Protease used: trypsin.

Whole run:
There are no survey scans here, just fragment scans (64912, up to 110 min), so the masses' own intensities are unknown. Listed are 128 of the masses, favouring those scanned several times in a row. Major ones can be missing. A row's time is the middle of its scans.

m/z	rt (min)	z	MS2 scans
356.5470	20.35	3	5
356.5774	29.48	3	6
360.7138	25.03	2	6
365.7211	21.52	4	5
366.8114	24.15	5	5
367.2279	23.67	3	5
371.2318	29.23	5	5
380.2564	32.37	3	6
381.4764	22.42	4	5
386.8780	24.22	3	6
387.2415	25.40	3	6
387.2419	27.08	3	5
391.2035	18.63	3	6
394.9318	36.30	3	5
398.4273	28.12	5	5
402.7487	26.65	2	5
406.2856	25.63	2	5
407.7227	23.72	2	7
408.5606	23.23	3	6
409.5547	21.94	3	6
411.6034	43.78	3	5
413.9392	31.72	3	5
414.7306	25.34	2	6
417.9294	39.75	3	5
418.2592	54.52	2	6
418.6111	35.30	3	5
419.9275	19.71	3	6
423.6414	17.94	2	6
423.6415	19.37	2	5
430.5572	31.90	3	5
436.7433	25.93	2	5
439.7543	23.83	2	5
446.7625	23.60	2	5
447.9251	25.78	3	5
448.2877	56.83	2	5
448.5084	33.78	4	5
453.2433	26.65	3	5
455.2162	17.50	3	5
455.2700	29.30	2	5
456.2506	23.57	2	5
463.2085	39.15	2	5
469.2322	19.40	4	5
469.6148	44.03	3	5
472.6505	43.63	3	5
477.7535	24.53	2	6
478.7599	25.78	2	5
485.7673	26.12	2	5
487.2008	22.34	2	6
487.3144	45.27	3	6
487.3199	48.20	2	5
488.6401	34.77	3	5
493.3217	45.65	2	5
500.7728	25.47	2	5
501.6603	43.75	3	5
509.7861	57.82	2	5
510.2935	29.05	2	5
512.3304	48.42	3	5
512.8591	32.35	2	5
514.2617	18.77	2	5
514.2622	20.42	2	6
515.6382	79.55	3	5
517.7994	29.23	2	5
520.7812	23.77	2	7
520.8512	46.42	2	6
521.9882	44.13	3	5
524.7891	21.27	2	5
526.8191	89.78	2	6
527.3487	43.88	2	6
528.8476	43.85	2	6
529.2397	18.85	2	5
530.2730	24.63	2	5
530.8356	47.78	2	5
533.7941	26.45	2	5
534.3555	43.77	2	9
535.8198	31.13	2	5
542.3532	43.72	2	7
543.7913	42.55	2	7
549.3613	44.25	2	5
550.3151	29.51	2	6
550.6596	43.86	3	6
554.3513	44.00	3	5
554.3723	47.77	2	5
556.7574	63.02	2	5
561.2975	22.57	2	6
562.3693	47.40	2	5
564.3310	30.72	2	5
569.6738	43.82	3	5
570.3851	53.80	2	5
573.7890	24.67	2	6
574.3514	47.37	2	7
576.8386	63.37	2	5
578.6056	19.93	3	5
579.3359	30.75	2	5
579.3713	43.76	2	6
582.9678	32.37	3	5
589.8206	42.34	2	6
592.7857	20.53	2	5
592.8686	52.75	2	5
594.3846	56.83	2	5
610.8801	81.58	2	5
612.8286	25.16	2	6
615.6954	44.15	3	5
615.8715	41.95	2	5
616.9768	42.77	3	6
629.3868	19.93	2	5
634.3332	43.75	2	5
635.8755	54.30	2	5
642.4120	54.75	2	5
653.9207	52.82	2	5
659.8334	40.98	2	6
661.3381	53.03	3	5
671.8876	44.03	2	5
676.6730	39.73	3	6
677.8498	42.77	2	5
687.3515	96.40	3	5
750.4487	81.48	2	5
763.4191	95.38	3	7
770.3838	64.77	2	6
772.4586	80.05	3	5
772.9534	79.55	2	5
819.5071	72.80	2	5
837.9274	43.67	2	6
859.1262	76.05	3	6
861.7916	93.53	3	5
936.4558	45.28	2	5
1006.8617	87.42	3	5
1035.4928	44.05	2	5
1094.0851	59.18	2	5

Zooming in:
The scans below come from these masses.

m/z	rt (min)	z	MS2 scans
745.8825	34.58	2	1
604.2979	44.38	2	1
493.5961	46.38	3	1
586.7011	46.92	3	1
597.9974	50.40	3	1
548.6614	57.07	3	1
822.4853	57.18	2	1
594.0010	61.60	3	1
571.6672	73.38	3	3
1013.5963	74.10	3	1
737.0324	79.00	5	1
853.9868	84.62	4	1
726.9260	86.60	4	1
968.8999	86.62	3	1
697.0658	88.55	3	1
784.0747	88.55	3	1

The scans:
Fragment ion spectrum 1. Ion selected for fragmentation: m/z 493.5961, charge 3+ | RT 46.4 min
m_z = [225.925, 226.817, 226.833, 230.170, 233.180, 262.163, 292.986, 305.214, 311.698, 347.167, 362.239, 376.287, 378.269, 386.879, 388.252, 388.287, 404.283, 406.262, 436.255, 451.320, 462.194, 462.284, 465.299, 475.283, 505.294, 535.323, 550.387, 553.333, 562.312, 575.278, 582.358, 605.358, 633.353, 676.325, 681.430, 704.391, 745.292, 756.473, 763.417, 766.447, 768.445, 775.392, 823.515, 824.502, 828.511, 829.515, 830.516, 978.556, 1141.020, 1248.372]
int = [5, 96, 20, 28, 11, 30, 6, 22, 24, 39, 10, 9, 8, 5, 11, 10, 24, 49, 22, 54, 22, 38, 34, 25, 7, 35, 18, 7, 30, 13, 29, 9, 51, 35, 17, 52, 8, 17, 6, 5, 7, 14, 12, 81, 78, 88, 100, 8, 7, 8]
Rank 1: [+304.2071]-EAGAAVTLDGDR (99%)
Annotation:
* 305.214 = whole tag
* 347.167 = y3
* 406.262 = a1
* 462.194 = y4
* 505.294 = b2
* 562.312 = b3
* 575.278 = y5
* 605.358 = a4
* 633.353 = b4
* 676.325 = y6
* 704.391 = b5
* 775.392 = y7

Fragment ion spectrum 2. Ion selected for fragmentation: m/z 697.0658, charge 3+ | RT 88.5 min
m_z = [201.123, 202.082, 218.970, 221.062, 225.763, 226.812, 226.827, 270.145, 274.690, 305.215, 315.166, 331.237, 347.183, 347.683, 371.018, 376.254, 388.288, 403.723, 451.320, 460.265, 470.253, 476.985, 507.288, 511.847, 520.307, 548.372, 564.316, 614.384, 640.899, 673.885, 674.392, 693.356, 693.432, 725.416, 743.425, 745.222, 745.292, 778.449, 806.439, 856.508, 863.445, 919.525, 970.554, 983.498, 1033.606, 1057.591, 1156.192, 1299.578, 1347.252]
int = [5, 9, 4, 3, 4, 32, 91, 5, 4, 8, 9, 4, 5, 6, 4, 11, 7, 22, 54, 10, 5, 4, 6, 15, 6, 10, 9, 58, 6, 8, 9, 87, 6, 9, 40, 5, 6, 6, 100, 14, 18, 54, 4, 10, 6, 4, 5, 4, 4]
Rank 1: [+304.2071]-AMGELLLSNLEYK[+304.2071] (99%)
Annotation:
* 201.123 = internal-LS
* 202.082 = internal-SN
* 305.215 = whole tag
* 315.166 = internal-LSN
* 376.254 = b1
* 451.320 = y1
* 507.288 = b2
* 564.316 = b3
* 614.384 = y2
* 693.356 = b4
* 725.416 = y3-H2O
* 743.425 = y3
* 778.449 = a5
* 806.439 = b5
* 856.508 = y4
* 919.525 = b6
* 970.554 = y5
* 1057.591 = y6

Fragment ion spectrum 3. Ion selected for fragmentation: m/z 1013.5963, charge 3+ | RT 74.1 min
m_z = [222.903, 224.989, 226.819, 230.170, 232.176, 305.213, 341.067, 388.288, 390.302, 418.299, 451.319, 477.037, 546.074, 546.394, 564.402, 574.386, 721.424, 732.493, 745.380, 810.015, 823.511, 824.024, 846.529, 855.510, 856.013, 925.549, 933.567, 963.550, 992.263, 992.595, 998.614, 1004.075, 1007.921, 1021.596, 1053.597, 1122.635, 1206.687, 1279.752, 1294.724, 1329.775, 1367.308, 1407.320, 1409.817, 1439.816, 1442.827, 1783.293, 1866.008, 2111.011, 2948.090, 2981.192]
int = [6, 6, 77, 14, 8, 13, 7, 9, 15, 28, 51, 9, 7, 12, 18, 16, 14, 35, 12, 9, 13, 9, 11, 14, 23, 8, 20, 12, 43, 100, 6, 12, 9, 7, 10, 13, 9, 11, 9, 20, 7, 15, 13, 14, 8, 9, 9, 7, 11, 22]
Rank 1: [+304.2071]-IGVM[+15.9949]IEVGASK[+304.2071]PEAVSNPALK[+304.2071] (99%)
Annotation:
* 305.213 = whole tag
* 390.302 = a1
* 418.299 = b1
* 451.319 = y1
* 546.394 = a3
* 564.402 = y2
* 574.386 = b3
* 721.424 = b4
* 732.493 = y4
* 846.529 = y5
* 855.510 = b11(2+)
* 856.013 = b11(2+) 13C
* 933.567 = y6
* 963.550 = b6
* 992.263 = precursor-CH4SO(3+)
* 992.595 = precursor-CH4SO(3+) 13C
* 998.614 = b7-CH4SO
* 1004.075 = b14(2+)
* 1007.921 = precursor-NH3(3+)
* 1053.597 = b15(2+)
* 1294.724 = b20(2+)
* 1329.775 = y10

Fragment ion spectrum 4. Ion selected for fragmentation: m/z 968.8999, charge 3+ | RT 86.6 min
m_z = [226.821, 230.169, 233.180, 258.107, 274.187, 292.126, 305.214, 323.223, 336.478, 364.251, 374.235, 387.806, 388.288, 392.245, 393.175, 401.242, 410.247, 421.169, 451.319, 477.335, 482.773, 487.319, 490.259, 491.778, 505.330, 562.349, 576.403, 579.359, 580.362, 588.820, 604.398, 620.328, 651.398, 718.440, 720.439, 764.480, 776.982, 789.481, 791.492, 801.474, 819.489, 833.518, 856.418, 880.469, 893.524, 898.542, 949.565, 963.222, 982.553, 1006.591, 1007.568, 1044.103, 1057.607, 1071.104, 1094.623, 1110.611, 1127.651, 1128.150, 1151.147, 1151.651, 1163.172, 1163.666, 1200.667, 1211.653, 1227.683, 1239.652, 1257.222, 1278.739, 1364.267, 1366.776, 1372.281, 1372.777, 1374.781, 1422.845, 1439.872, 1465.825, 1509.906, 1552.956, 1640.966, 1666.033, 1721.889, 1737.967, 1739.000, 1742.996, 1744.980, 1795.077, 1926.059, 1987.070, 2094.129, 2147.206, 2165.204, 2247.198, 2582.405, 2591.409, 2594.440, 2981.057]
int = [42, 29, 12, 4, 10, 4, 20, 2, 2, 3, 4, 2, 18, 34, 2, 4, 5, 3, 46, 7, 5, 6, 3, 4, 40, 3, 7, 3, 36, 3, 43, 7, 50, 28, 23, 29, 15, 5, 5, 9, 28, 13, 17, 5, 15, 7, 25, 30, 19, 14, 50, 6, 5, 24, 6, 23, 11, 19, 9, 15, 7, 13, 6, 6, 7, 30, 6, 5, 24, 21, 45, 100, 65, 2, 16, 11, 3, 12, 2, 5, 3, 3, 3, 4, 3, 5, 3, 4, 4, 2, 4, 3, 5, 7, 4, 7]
Rank 1: [+304.2071]-SLVNTYQEILK[+304.2071]NELAEK[+304.2071] (99%)
Annotation:
* 258.107 = internal-QE
* 292.126 = internal-YQ
* 305.214 = whole tag
* 364.251 = a1
* 374.235 = y4-NH3(2+)
* 392.245 = b1
* 393.175 = internal-TYQ
* 421.169 = internal-YQE
* 451.319 = y1
* 477.335 = a2
* 487.319 = b2-H2O
* 505.330 = b2
* 562.349 = y2-H2O
* 576.403 = a3
* 580.362 = y2
* 604.398 = b3
* 651.398 = y3
* 718.440 = b4
* 720.439 = y7(2+)
* 764.480 = y4
* 776.982 = y8(2+)
* 789.481 = internal-LK[+304.2071]NE
* 791.492 = a5
* 801.474 = b5-H2O
* 819.489 = b5
* 833.518 = y9(2+)
* 893.524 = y5
* 949.565 = b11(2+)
* 963.222 = precursor-NH3(3+)
* 982.553 = b6
* 1006.591 = b12(2+)
* 1007.568 = y6
* 1071.104 = b13(2+)
* 1110.611 = b7
* 1127.651 = b14(2+)
* 1128.150 = b14(2+) 13C
* 1151.147 = y14(2+)
* 1151.651 = y14(2+) 13C
* 1163.172 = b15(2+)
* 1163.666 = b15(2+) 13C
* 1211.653 = a8
* 1227.683 = b16(2+)
* 1239.652 = b8
* 1257.222 = y16(2+)
* 1422.845 = y7-NH3
* 1439.872 = y7
* 1465.825 = b10
* 1552.956 = y8
* 1666.033 = y9
* 1795.077 = y10

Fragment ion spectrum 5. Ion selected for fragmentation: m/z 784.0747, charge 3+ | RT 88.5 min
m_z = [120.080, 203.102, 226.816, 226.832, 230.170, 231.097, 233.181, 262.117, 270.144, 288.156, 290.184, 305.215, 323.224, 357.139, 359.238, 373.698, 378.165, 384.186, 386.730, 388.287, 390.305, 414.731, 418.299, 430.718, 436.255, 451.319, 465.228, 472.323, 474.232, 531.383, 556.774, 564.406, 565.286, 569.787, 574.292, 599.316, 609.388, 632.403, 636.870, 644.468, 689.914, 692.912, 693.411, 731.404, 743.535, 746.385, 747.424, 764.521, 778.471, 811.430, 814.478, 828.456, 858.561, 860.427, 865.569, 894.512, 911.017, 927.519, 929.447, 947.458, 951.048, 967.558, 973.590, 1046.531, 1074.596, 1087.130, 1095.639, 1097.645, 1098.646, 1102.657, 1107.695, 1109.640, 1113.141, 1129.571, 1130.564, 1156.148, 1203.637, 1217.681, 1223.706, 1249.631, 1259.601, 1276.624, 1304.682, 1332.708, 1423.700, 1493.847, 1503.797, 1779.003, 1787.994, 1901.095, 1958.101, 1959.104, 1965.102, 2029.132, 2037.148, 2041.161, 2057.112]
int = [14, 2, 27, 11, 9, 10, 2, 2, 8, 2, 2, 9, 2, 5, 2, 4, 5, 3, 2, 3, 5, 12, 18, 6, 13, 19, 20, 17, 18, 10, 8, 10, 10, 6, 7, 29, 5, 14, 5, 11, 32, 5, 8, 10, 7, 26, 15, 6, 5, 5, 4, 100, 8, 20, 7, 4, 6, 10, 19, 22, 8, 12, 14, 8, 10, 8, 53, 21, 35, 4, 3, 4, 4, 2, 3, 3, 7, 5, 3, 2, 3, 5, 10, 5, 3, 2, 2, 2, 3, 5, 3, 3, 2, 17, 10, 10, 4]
Rank 1: [+304.2071]-MYFNSVTEFVPGSDLALR (99%)
Annotation:
* 120.080 = immonium F
* 270.144 = internal-SVT-H2O
* 288.156 = internal-SVT
* 305.215 = whole tag
* 357.139 = internal-PGSD
* 359.238 = y3
* 378.165 = internal-TEF
* 414.731 = y8(2+)
* 436.255 = b1
* 472.323 = y4
* 599.316 = b2
* 731.404 = y7
* 746.385 = b3
* 811.430 = y8-NH3
* 828.456 = y8
* 860.427 = b4
* 927.519 = y9
* 929.447 = b5-H2O
* 947.458 = b5
* 1046.531 = b6
* 1074.596 = y10
* 1129.571 = b7-H2O
* 1130.564 = b7-H2O 13C
* 1203.637 = y11
* 1259.601 = b8-NH3
* 1276.624 = b8
* 1304.682 = y12

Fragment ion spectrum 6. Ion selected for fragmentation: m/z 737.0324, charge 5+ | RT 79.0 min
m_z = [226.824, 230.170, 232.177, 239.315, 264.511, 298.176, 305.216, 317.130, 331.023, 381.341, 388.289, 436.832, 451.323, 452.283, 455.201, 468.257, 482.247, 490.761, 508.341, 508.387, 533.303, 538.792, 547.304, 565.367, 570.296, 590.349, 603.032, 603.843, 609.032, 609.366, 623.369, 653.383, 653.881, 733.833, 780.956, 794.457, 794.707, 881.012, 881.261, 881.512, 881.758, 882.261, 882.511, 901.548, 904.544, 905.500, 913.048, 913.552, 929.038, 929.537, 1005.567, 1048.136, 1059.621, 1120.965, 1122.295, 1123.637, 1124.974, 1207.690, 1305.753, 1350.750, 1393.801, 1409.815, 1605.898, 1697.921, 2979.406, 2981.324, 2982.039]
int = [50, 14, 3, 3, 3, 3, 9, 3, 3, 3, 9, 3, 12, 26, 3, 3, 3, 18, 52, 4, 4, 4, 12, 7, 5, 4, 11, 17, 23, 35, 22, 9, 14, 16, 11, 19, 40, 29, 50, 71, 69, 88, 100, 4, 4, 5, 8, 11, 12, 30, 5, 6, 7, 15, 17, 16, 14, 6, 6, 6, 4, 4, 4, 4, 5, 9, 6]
Rank 1: [+304.2071]-RENFELLVSK[+304.2071]PTVVFK[+304.2071]EEN[+0.9840]GK[+304.2071] (70%)
Annotation:
* 305.216 = whole tag
* 451.323 = y1
* 482.247 = b5-NH3(2+)
* 490.761 = b5(2+)
* 508.341 = y2
* 538.792 = b6-NH3(2+)
* 547.304 = b6(2+)
* 603.843 = b7(2+)
* 609.032 = b10(3+)
* 609.366 = b10(3+) 13C
* 623.369 = y3
* 653.383 = b8(2+)
* 904.544 = b10-NH3(2+)
* 913.048 = b10(2+)
* 913.552 = b10(2+) 13C
* 929.038 = y11(2+)
* 1305.753 = b8

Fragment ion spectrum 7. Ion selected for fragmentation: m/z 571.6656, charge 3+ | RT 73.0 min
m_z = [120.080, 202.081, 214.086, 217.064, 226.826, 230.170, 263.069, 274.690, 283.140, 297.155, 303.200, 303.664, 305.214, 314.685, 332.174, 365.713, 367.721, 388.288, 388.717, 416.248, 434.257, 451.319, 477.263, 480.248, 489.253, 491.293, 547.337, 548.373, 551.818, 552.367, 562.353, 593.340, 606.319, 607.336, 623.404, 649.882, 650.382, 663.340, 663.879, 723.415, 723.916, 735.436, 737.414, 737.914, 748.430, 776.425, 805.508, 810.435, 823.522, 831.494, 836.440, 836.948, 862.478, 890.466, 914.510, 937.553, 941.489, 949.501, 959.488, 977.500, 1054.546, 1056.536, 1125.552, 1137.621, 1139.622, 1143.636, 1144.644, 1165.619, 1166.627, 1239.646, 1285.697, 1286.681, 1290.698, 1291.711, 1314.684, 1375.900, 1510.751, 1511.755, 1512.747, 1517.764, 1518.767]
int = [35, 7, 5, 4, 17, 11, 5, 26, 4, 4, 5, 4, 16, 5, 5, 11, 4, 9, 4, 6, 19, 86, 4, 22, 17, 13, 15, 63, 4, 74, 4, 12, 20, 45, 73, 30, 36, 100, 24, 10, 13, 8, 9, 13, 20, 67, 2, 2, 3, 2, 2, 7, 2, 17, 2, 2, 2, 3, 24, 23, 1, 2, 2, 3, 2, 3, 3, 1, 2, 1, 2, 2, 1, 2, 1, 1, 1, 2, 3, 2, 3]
Rank 1: [+304.2071]-WDGINSLATK[+304.2071] (99%)
Annotation:
* 202.081 = internal-NS
* 303.200 = y3-H2O(2+)
* 305.214 = whole tag
* 451.319 = y1
* 491.293 = b1
* 552.367 = y2
* 606.319 = b2
* 623.404 = y3
* 663.340 = b3
* 748.430 = a4
* 776.425 = b4
* 805.508 = y5-H2O
* 823.522 = y5
* 862.478 = a5
* 890.466 = b5
* 937.553 = y6
* 949.501 = a6
* 959.488 = b6-H2O
* 977.500 = b6

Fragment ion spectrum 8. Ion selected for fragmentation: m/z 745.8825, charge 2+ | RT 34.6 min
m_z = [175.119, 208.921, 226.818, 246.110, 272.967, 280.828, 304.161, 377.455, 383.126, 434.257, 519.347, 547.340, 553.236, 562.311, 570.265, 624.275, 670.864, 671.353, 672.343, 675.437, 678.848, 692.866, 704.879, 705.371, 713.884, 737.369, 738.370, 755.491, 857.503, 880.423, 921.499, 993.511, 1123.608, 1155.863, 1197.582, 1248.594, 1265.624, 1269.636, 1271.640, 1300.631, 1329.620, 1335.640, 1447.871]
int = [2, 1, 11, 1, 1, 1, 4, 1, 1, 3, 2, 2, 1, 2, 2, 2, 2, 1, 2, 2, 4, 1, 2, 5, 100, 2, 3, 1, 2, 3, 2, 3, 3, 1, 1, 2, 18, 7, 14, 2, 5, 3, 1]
Rank 1: [+304.2071]-ELM[+15.9949]VQHEER (90%)
Annotation:
* 175.119 = y1
* 304.161 = y2
* 434.257 = b1
* 519.347 = a2
* 547.340 = b2
* 553.236 = y4-NH3
* 570.265 = y4
* 713.884 = precursor-CH4SO(2+)
* 737.369 = precursor-NH3(2+)
* 857.503 = b5-CH4SO
* 880.423 = y7-CH4SO
* 921.499 = b5
* 993.511 = y8-CH4SO
* 1123.608 = b7-CH4SO

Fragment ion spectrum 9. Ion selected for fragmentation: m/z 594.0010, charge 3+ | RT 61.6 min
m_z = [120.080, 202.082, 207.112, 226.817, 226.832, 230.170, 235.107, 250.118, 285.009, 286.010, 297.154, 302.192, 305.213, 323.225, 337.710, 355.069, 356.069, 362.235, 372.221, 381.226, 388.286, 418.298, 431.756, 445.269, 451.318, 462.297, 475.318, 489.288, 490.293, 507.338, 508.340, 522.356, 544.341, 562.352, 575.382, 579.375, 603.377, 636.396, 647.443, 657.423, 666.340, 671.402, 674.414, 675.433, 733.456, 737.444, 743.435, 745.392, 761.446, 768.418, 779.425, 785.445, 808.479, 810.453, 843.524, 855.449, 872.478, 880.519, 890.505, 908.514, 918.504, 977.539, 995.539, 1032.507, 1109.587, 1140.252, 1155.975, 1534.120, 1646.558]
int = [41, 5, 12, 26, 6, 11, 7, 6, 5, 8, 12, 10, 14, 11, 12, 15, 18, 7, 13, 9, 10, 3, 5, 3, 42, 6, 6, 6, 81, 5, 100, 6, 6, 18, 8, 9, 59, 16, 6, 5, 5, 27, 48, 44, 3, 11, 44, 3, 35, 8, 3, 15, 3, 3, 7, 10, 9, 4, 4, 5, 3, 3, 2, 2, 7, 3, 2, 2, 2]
Rank 1: [+304.2071]-GQIASFSNYGK[+304.2071] (99%)
Annotation:
* 120.080 = immonium F
* 202.082 = internal-SN
* 207.112 = internal-SF-CO
* 235.107 = internal-SF
* 305.213 = whole tag
* 362.235 = b1
* 451.318 = y1
* 462.297 = a2
* 490.293 = b2
* 508.340 = y2
* 575.382 = a3
* 603.377 = b3
* 671.402 = y3
* 674.414 = b4
* 743.435 = b5-H2O
* 761.446 = b5
* 768.418 = y4-NH3
* 785.445 = y4
* 855.449 = y5-NH3
* 872.478 = y5
* 880.519 = a6
* 890.505 = b6-H2O
* 908.514 = b6
* 977.539 = b7-H2O
* 995.539 = b7
* 1109.587 = b8
Likely co-fragmented peptide: [+304.2071]-GISLPAQATGGAK[+304.2071], 3+, precursor 593.69. Ions: b2 475.318, y2 522.356, b3 562.352, y3 579.375, y4 636.396, b4 675.433, y5 737.444, y6 808.479, b6 843.524

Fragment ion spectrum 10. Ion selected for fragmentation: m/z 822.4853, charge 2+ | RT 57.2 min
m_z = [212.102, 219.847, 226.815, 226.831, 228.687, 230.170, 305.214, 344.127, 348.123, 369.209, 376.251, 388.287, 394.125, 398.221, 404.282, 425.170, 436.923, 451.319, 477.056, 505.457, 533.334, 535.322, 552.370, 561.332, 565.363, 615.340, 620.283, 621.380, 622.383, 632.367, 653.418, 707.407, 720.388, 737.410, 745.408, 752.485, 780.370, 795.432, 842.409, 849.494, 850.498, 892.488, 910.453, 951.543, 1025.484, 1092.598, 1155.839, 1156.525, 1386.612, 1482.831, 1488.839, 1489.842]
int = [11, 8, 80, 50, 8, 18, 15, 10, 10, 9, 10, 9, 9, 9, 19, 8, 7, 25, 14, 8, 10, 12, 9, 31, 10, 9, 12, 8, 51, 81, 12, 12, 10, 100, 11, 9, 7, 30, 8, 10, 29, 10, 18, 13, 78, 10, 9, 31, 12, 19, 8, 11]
Rank 1: [+304.2071]-VMTAANVTTK[+304.2071] (90%)
Annotation:
* 305.214 = whole tag
* 404.282 = b1
* 451.319 = y1
* 535.322 = b2
* 552.370 = y2
* 653.418 = y3
* 707.407 = b4
* 752.485 = y4
* 849.494 = y5-NH3
* 892.488 = b6
* 1092.598 = b8

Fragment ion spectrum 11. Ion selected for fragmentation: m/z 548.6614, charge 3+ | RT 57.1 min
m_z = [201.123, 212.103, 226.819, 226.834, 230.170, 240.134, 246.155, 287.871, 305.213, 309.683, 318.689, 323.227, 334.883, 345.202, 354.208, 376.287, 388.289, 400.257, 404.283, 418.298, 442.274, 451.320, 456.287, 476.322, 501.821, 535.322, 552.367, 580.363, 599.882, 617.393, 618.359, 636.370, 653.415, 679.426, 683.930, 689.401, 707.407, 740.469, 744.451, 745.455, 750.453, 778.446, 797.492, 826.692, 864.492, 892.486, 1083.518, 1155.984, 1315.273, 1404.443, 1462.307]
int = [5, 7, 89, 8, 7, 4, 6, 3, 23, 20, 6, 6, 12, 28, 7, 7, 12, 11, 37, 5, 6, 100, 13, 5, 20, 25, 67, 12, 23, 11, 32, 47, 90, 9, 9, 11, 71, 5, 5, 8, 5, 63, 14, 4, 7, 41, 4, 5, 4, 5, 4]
The same neutral mass as scan 10, at another charge and at about the same time. Recurring here: that scan's b1, b2, b4, b6, y1, y2 and y3.
Rank 1: [+304.2071]-VMTAANVTTK[+304.2071] (99%)
Annotation:
* 201.123 = internal-VT
* 305.213 = whole tag
* 376.287 = a1
* 404.283 = b1
* 451.320 = y1
* 535.322 = b2
* 552.367 = y2
* 618.359 = b3-H2O
* 636.370 = b3
* 653.415 = y3
* 689.401 = b4-H2O
* 707.407 = b4
* 750.453 = a5
* 778.446 = b5
* 864.492 = a6
* 892.486 = b6

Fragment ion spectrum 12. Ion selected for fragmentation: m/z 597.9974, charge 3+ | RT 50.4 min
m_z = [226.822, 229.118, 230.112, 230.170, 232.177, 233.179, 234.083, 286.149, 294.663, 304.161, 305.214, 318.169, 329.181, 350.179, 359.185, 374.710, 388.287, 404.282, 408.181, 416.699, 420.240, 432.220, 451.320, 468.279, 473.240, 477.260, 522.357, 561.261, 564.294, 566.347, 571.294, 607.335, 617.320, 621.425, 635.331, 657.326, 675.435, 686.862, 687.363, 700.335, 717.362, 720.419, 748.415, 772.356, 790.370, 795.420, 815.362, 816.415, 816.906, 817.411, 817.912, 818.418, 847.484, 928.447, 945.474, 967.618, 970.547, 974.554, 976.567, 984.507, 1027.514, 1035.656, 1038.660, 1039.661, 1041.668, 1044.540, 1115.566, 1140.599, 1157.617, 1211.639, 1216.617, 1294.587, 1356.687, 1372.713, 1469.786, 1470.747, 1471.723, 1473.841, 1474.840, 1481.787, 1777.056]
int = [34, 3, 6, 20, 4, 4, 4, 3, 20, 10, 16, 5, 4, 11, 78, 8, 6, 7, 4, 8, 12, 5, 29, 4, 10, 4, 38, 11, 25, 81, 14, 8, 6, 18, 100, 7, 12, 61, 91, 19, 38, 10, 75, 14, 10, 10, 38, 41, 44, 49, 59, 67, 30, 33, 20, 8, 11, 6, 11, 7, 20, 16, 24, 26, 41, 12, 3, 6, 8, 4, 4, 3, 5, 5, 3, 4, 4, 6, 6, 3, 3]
Rank 1: [+304.2071]-N[+0.9840]GSALVIDEAGRER (90%)
Annotation:
* 229.118 = internal-ID
* 286.149 = y2-H2O
* 294.663 = y5(2+)
* 304.161 = y2
* 305.214 = whole tag
* 329.181 = internal-GSAL
* 350.179 = y6-H2O(2+)
* 359.185 = y6(2+)
* 408.181 = y7-NH3(2+)
* 416.699 = y7(2+)
* 420.240 = b1
* 473.240 = y8(2+)
* 477.260 = b2
* 564.294 = b3
* 571.294 = y5-NH3
* 607.335 = a4
* 617.320 = b4-H2O
* 635.331 = b4
* 686.862 = y13(2+)
* 687.363 = y13(2+) 13C
* 700.335 = y6-NH3
* 717.362 = y6
* 720.419 = a5
* 748.415 = b5
* 815.362 = y7-NH3
* 847.484 = b6
* 928.447 = y8-NH3
* 945.474 = y8
* 1027.514 = y9-NH3
* 1044.540 = y9
* 1140.599 = y10-NH3
* 1157.617 = y10
* 1211.639 = y11-NH3
* 1372.713 = y13

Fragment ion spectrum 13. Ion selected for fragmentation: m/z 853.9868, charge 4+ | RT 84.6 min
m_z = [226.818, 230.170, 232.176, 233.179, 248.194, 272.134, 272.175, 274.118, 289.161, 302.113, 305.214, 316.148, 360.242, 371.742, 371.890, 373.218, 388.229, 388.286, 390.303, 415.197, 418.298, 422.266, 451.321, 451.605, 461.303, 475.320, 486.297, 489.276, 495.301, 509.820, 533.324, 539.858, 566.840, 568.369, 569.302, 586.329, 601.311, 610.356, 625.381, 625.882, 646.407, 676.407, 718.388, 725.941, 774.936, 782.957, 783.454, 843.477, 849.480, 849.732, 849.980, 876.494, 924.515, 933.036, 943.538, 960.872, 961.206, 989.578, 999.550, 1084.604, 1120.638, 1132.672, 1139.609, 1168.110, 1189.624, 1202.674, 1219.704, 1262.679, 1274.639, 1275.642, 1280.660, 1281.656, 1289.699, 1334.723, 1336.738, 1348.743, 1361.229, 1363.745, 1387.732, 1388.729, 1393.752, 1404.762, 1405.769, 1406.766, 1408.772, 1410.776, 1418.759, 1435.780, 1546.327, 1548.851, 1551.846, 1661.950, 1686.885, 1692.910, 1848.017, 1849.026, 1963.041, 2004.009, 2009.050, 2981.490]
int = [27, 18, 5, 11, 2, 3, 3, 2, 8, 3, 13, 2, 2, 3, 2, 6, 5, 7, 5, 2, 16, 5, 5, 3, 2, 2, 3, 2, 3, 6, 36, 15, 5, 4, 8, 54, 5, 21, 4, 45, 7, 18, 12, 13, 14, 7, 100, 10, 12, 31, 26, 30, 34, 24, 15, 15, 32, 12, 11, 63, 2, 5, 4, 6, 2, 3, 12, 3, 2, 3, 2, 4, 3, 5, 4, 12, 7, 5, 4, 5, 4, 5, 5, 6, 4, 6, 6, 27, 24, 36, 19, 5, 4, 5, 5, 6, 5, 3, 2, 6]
Rank 1: [+304.2071]-LDLK[+304.2071]GDTVDWILSESNK[+304.2071]PTVNR (99%)
Annotation:
* 272.134 = y2-NH3
* 274.118 = internal-DW-CO
* 289.161 = y2
* 302.113 = internal-DW
* 305.214 = whole tag
* 316.148 = internal-DTV
* 388.229 = y3
* 390.303 = a1
* 415.197 = internal-DWI
* 418.298 = b1
* 489.276 = y4
* 509.820 = y6(2+)
* 533.324 = b2
* 539.858 = b4(2+)
* 566.840 = y7(2+)
* 568.369 = b5(2+)
* 569.302 = y5-NH3
* 586.329 = y5
* 610.356 = y8(2+)
* 625.882 = b6(2+)
* 646.407 = b3
* 676.407 = b7(2+)
* 718.388 = y10(2+)
* 725.941 = b8(2+)
* 774.936 = y11(2+)
* 783.454 = b9(2+)
* 849.480 = precursor-H2O(4+)
* 849.732 = precursor-NH3(4+)
* 849.980 = precursor-NH3(4+) 13C
* 876.494 = b10(2+)
* 924.515 = y13(2+)
* 933.036 = b11(2+)
* 960.872 = y20(3+)
* 961.206 = y20(3+) 13C
* 989.578 = b12(2+)
* 1132.672 = y7
* 1139.609 = y17(2+)
* 1168.110 = y18(2+)
* 1202.674 = y8-NH3
* 1219.704 = y8
* 1348.743 = y9
* 1418.759 = y10-NH3
* 1435.780 = y10
* 1548.851 = y11
* 1661.950 = y12
* 1848.017 = y13
* 1849.026 = y13 13C
* 1963.041 = y14

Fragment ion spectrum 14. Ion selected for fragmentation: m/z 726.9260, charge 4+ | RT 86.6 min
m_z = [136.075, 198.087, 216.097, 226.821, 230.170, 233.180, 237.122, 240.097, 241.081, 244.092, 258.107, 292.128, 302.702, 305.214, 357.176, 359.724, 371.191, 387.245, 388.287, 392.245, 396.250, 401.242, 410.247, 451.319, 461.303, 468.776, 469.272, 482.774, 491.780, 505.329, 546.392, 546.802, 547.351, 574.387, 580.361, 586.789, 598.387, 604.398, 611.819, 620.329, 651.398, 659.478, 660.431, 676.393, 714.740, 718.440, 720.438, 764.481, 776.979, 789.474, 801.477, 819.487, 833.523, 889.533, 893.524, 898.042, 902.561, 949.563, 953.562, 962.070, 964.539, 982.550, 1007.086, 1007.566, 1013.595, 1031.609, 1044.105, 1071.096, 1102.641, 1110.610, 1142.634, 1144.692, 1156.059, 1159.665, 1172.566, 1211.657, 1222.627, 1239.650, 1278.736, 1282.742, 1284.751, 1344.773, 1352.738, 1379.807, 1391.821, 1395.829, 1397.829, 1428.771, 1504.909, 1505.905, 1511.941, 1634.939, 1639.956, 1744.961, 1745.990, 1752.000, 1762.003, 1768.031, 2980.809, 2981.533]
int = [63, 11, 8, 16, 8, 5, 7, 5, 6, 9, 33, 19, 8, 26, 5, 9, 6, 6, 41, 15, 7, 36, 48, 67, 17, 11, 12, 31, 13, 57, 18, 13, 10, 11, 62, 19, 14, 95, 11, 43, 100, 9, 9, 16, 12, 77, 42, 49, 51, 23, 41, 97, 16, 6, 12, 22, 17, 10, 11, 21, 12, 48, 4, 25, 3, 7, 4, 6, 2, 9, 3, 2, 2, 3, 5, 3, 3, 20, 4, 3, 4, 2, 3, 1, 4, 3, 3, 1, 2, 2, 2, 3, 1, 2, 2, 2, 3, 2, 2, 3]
Same neutral mass as scan 4, at another charge and at about the same time. Shared peaks include that scan's y2, y3, y4, y5, y6, y7(2+), y8(2+) and y9(2+).
Rank 1: [+304.2071]-SLVNTYQEILK[+304.2071]NELAEK[+304.2071] (99%)
Annotation:
* 136.075 = immonium Y
* 198.087 = internal-NT-H2O
* 216.097 = internal-NT
* 240.097 = internal-QE-H2O
* 244.092 = internal-NE
* 258.107 = internal-QE
* 292.128 = internal-YQ
* 305.214 = whole tag
* 357.176 = internal-NEL
* 371.191 = internal-QEI
* 392.245 = b1
* 451.319 = y1
* 505.329 = b2
* 546.392 = internal-LK[+304.2071]
* 547.351 = internal-K[+304.2071]N
* 580.361 = y2
* 604.398 = b3
* 651.398 = y3
* 659.478 = internal-ILK[+304.2071]
* 660.431 = internal-LK[+304.2071]N
* 676.393 = internal-K[+304.2071]NE
* 718.440 = b4
* 720.438 = y7(2+)
* 764.481 = y4
* 776.979 = y8(2+)
* 789.474 = internal-LK[+304.2071]NE
* 801.477 = b5-H2O
* 819.487 = b5
* 833.523 = y9(2+)
* 889.533 = y10-NH3(2+)
* 893.524 = y5
* 898.042 = y10(2+)
* 949.563 = b11(2+)
* 953.562 = y11-NH3(2+)
* 962.070 = y11(2+)
* 964.539 = b6-H2O
* 982.550 = b6
* 1007.566 = y6
* 1071.096 = b13(2+)
* 1110.610 = b7
* 1142.634 = y14-NH3(2+)
* 1211.657 = a8
* 1222.627 = b8-NH3
* 1239.650 = b8
* 1352.738 = b9

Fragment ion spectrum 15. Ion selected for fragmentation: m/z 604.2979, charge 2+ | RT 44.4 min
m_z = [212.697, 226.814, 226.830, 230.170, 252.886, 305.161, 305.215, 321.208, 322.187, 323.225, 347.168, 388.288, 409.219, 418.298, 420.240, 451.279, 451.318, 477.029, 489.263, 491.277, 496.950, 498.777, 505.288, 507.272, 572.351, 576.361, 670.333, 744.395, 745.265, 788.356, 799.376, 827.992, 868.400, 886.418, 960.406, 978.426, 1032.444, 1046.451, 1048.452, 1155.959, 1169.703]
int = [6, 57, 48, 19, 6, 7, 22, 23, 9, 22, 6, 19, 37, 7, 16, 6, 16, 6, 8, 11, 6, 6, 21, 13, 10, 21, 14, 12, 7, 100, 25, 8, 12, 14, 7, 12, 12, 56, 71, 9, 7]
Rank 1: [+304.2071]-DSYESFR (98%)
Annotation:
* 305.161 = y2-NH3
* 305.215 = whole tag
* 322.187 = y2
* 409.219 = y3
* 420.240 = b1
* 489.263 = b2-H2O
* 507.272 = b2
* 670.333 = b3
* 788.356 = y6
* 799.376 = b4
* 868.400 = b5-H2O
* 886.418 = b5

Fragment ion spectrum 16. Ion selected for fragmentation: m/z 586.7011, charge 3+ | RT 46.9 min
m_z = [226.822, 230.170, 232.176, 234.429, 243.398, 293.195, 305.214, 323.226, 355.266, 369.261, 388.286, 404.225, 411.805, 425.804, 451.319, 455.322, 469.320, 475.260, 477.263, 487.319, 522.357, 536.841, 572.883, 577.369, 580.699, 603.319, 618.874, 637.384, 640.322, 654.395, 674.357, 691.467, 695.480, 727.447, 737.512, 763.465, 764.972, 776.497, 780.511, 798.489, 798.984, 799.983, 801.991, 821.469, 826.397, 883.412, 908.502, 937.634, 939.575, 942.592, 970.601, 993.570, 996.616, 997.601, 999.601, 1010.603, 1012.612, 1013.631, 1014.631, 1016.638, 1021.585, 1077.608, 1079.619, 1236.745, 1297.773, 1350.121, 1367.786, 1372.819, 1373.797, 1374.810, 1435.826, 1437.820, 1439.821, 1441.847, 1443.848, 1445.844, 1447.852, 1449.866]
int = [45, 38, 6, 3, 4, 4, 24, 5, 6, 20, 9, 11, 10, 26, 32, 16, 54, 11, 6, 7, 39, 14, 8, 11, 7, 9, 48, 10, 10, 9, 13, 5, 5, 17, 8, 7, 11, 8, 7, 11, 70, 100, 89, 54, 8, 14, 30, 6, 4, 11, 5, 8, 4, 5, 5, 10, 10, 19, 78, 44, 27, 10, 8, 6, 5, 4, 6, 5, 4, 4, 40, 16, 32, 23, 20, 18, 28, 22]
Rank 1: [+304.2071]-K[+304.2071]LSPSDAK[+304.2071] (99%)
Annotation:
* 305.214 = whole tag
* 369.261 = b1(2+)
* 425.804 = b2(2+)
* 451.319 = y1
* 469.320 = b3(2+)
* 522.357 = y2
* 580.699 = precursor-H2O(3+)
* 618.874 = b6(2+)
* 637.384 = y3
* 654.395 = b7(2+)
* 737.512 = b1
* 821.469 = y5
* 908.502 = y6
* 937.634 = b3
* 1021.585 = y7
* 1236.745 = b6

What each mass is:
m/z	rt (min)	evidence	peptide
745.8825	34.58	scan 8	[+304.2071]-ELM[+15.9949]VQHEER
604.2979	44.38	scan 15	[+304.2071]-DSYESFR
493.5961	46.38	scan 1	[+304.2071]-EAGAAVTLDGDR
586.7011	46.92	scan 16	[+304.2071]-K[+304.2071]LSPSDAK[+304.2071]
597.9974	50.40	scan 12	[+304.2071]-N[+0.9840]GSALVIDEAGRER
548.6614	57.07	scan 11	[+304.2071]-VMTAANVTTK[+304.2071]
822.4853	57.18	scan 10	[+304.2071]-VMTAANVTTK[+304.2071]
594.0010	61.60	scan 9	[+304.2071]-GQIASFSNYGK[+304.2071]
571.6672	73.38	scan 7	[+304.2071]-WDGINSLATK[+304.2071]
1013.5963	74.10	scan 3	[+304.2071]-IGVM[+15.9949]IEVGASK[+304.2071]PEAVSNPALK[+304.2071]
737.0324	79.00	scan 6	[+304.2071]-RENFELLVSK[+304.2071]PTVVFK[+304.2071]EEN[+0.9840]GK[+304.2071] (uncertain)
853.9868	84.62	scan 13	[+304.2071]-LDLK[+304.2071]GDTVDWILSESNK[+304.2071]PTVNR
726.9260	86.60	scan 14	[+304.2071]-SLVNTYQEILK[+304.2071]NELAEK[+304.2071]
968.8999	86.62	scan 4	[+304.2071]-SLVNTYQEILK[+304.2071]NELAEK[+304.2071]
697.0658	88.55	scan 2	[+304.2071]-AMGELLLSNLEYK[+304.2071]
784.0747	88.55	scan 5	[+304.2071]-MYFNSVTEFVPGSDLALR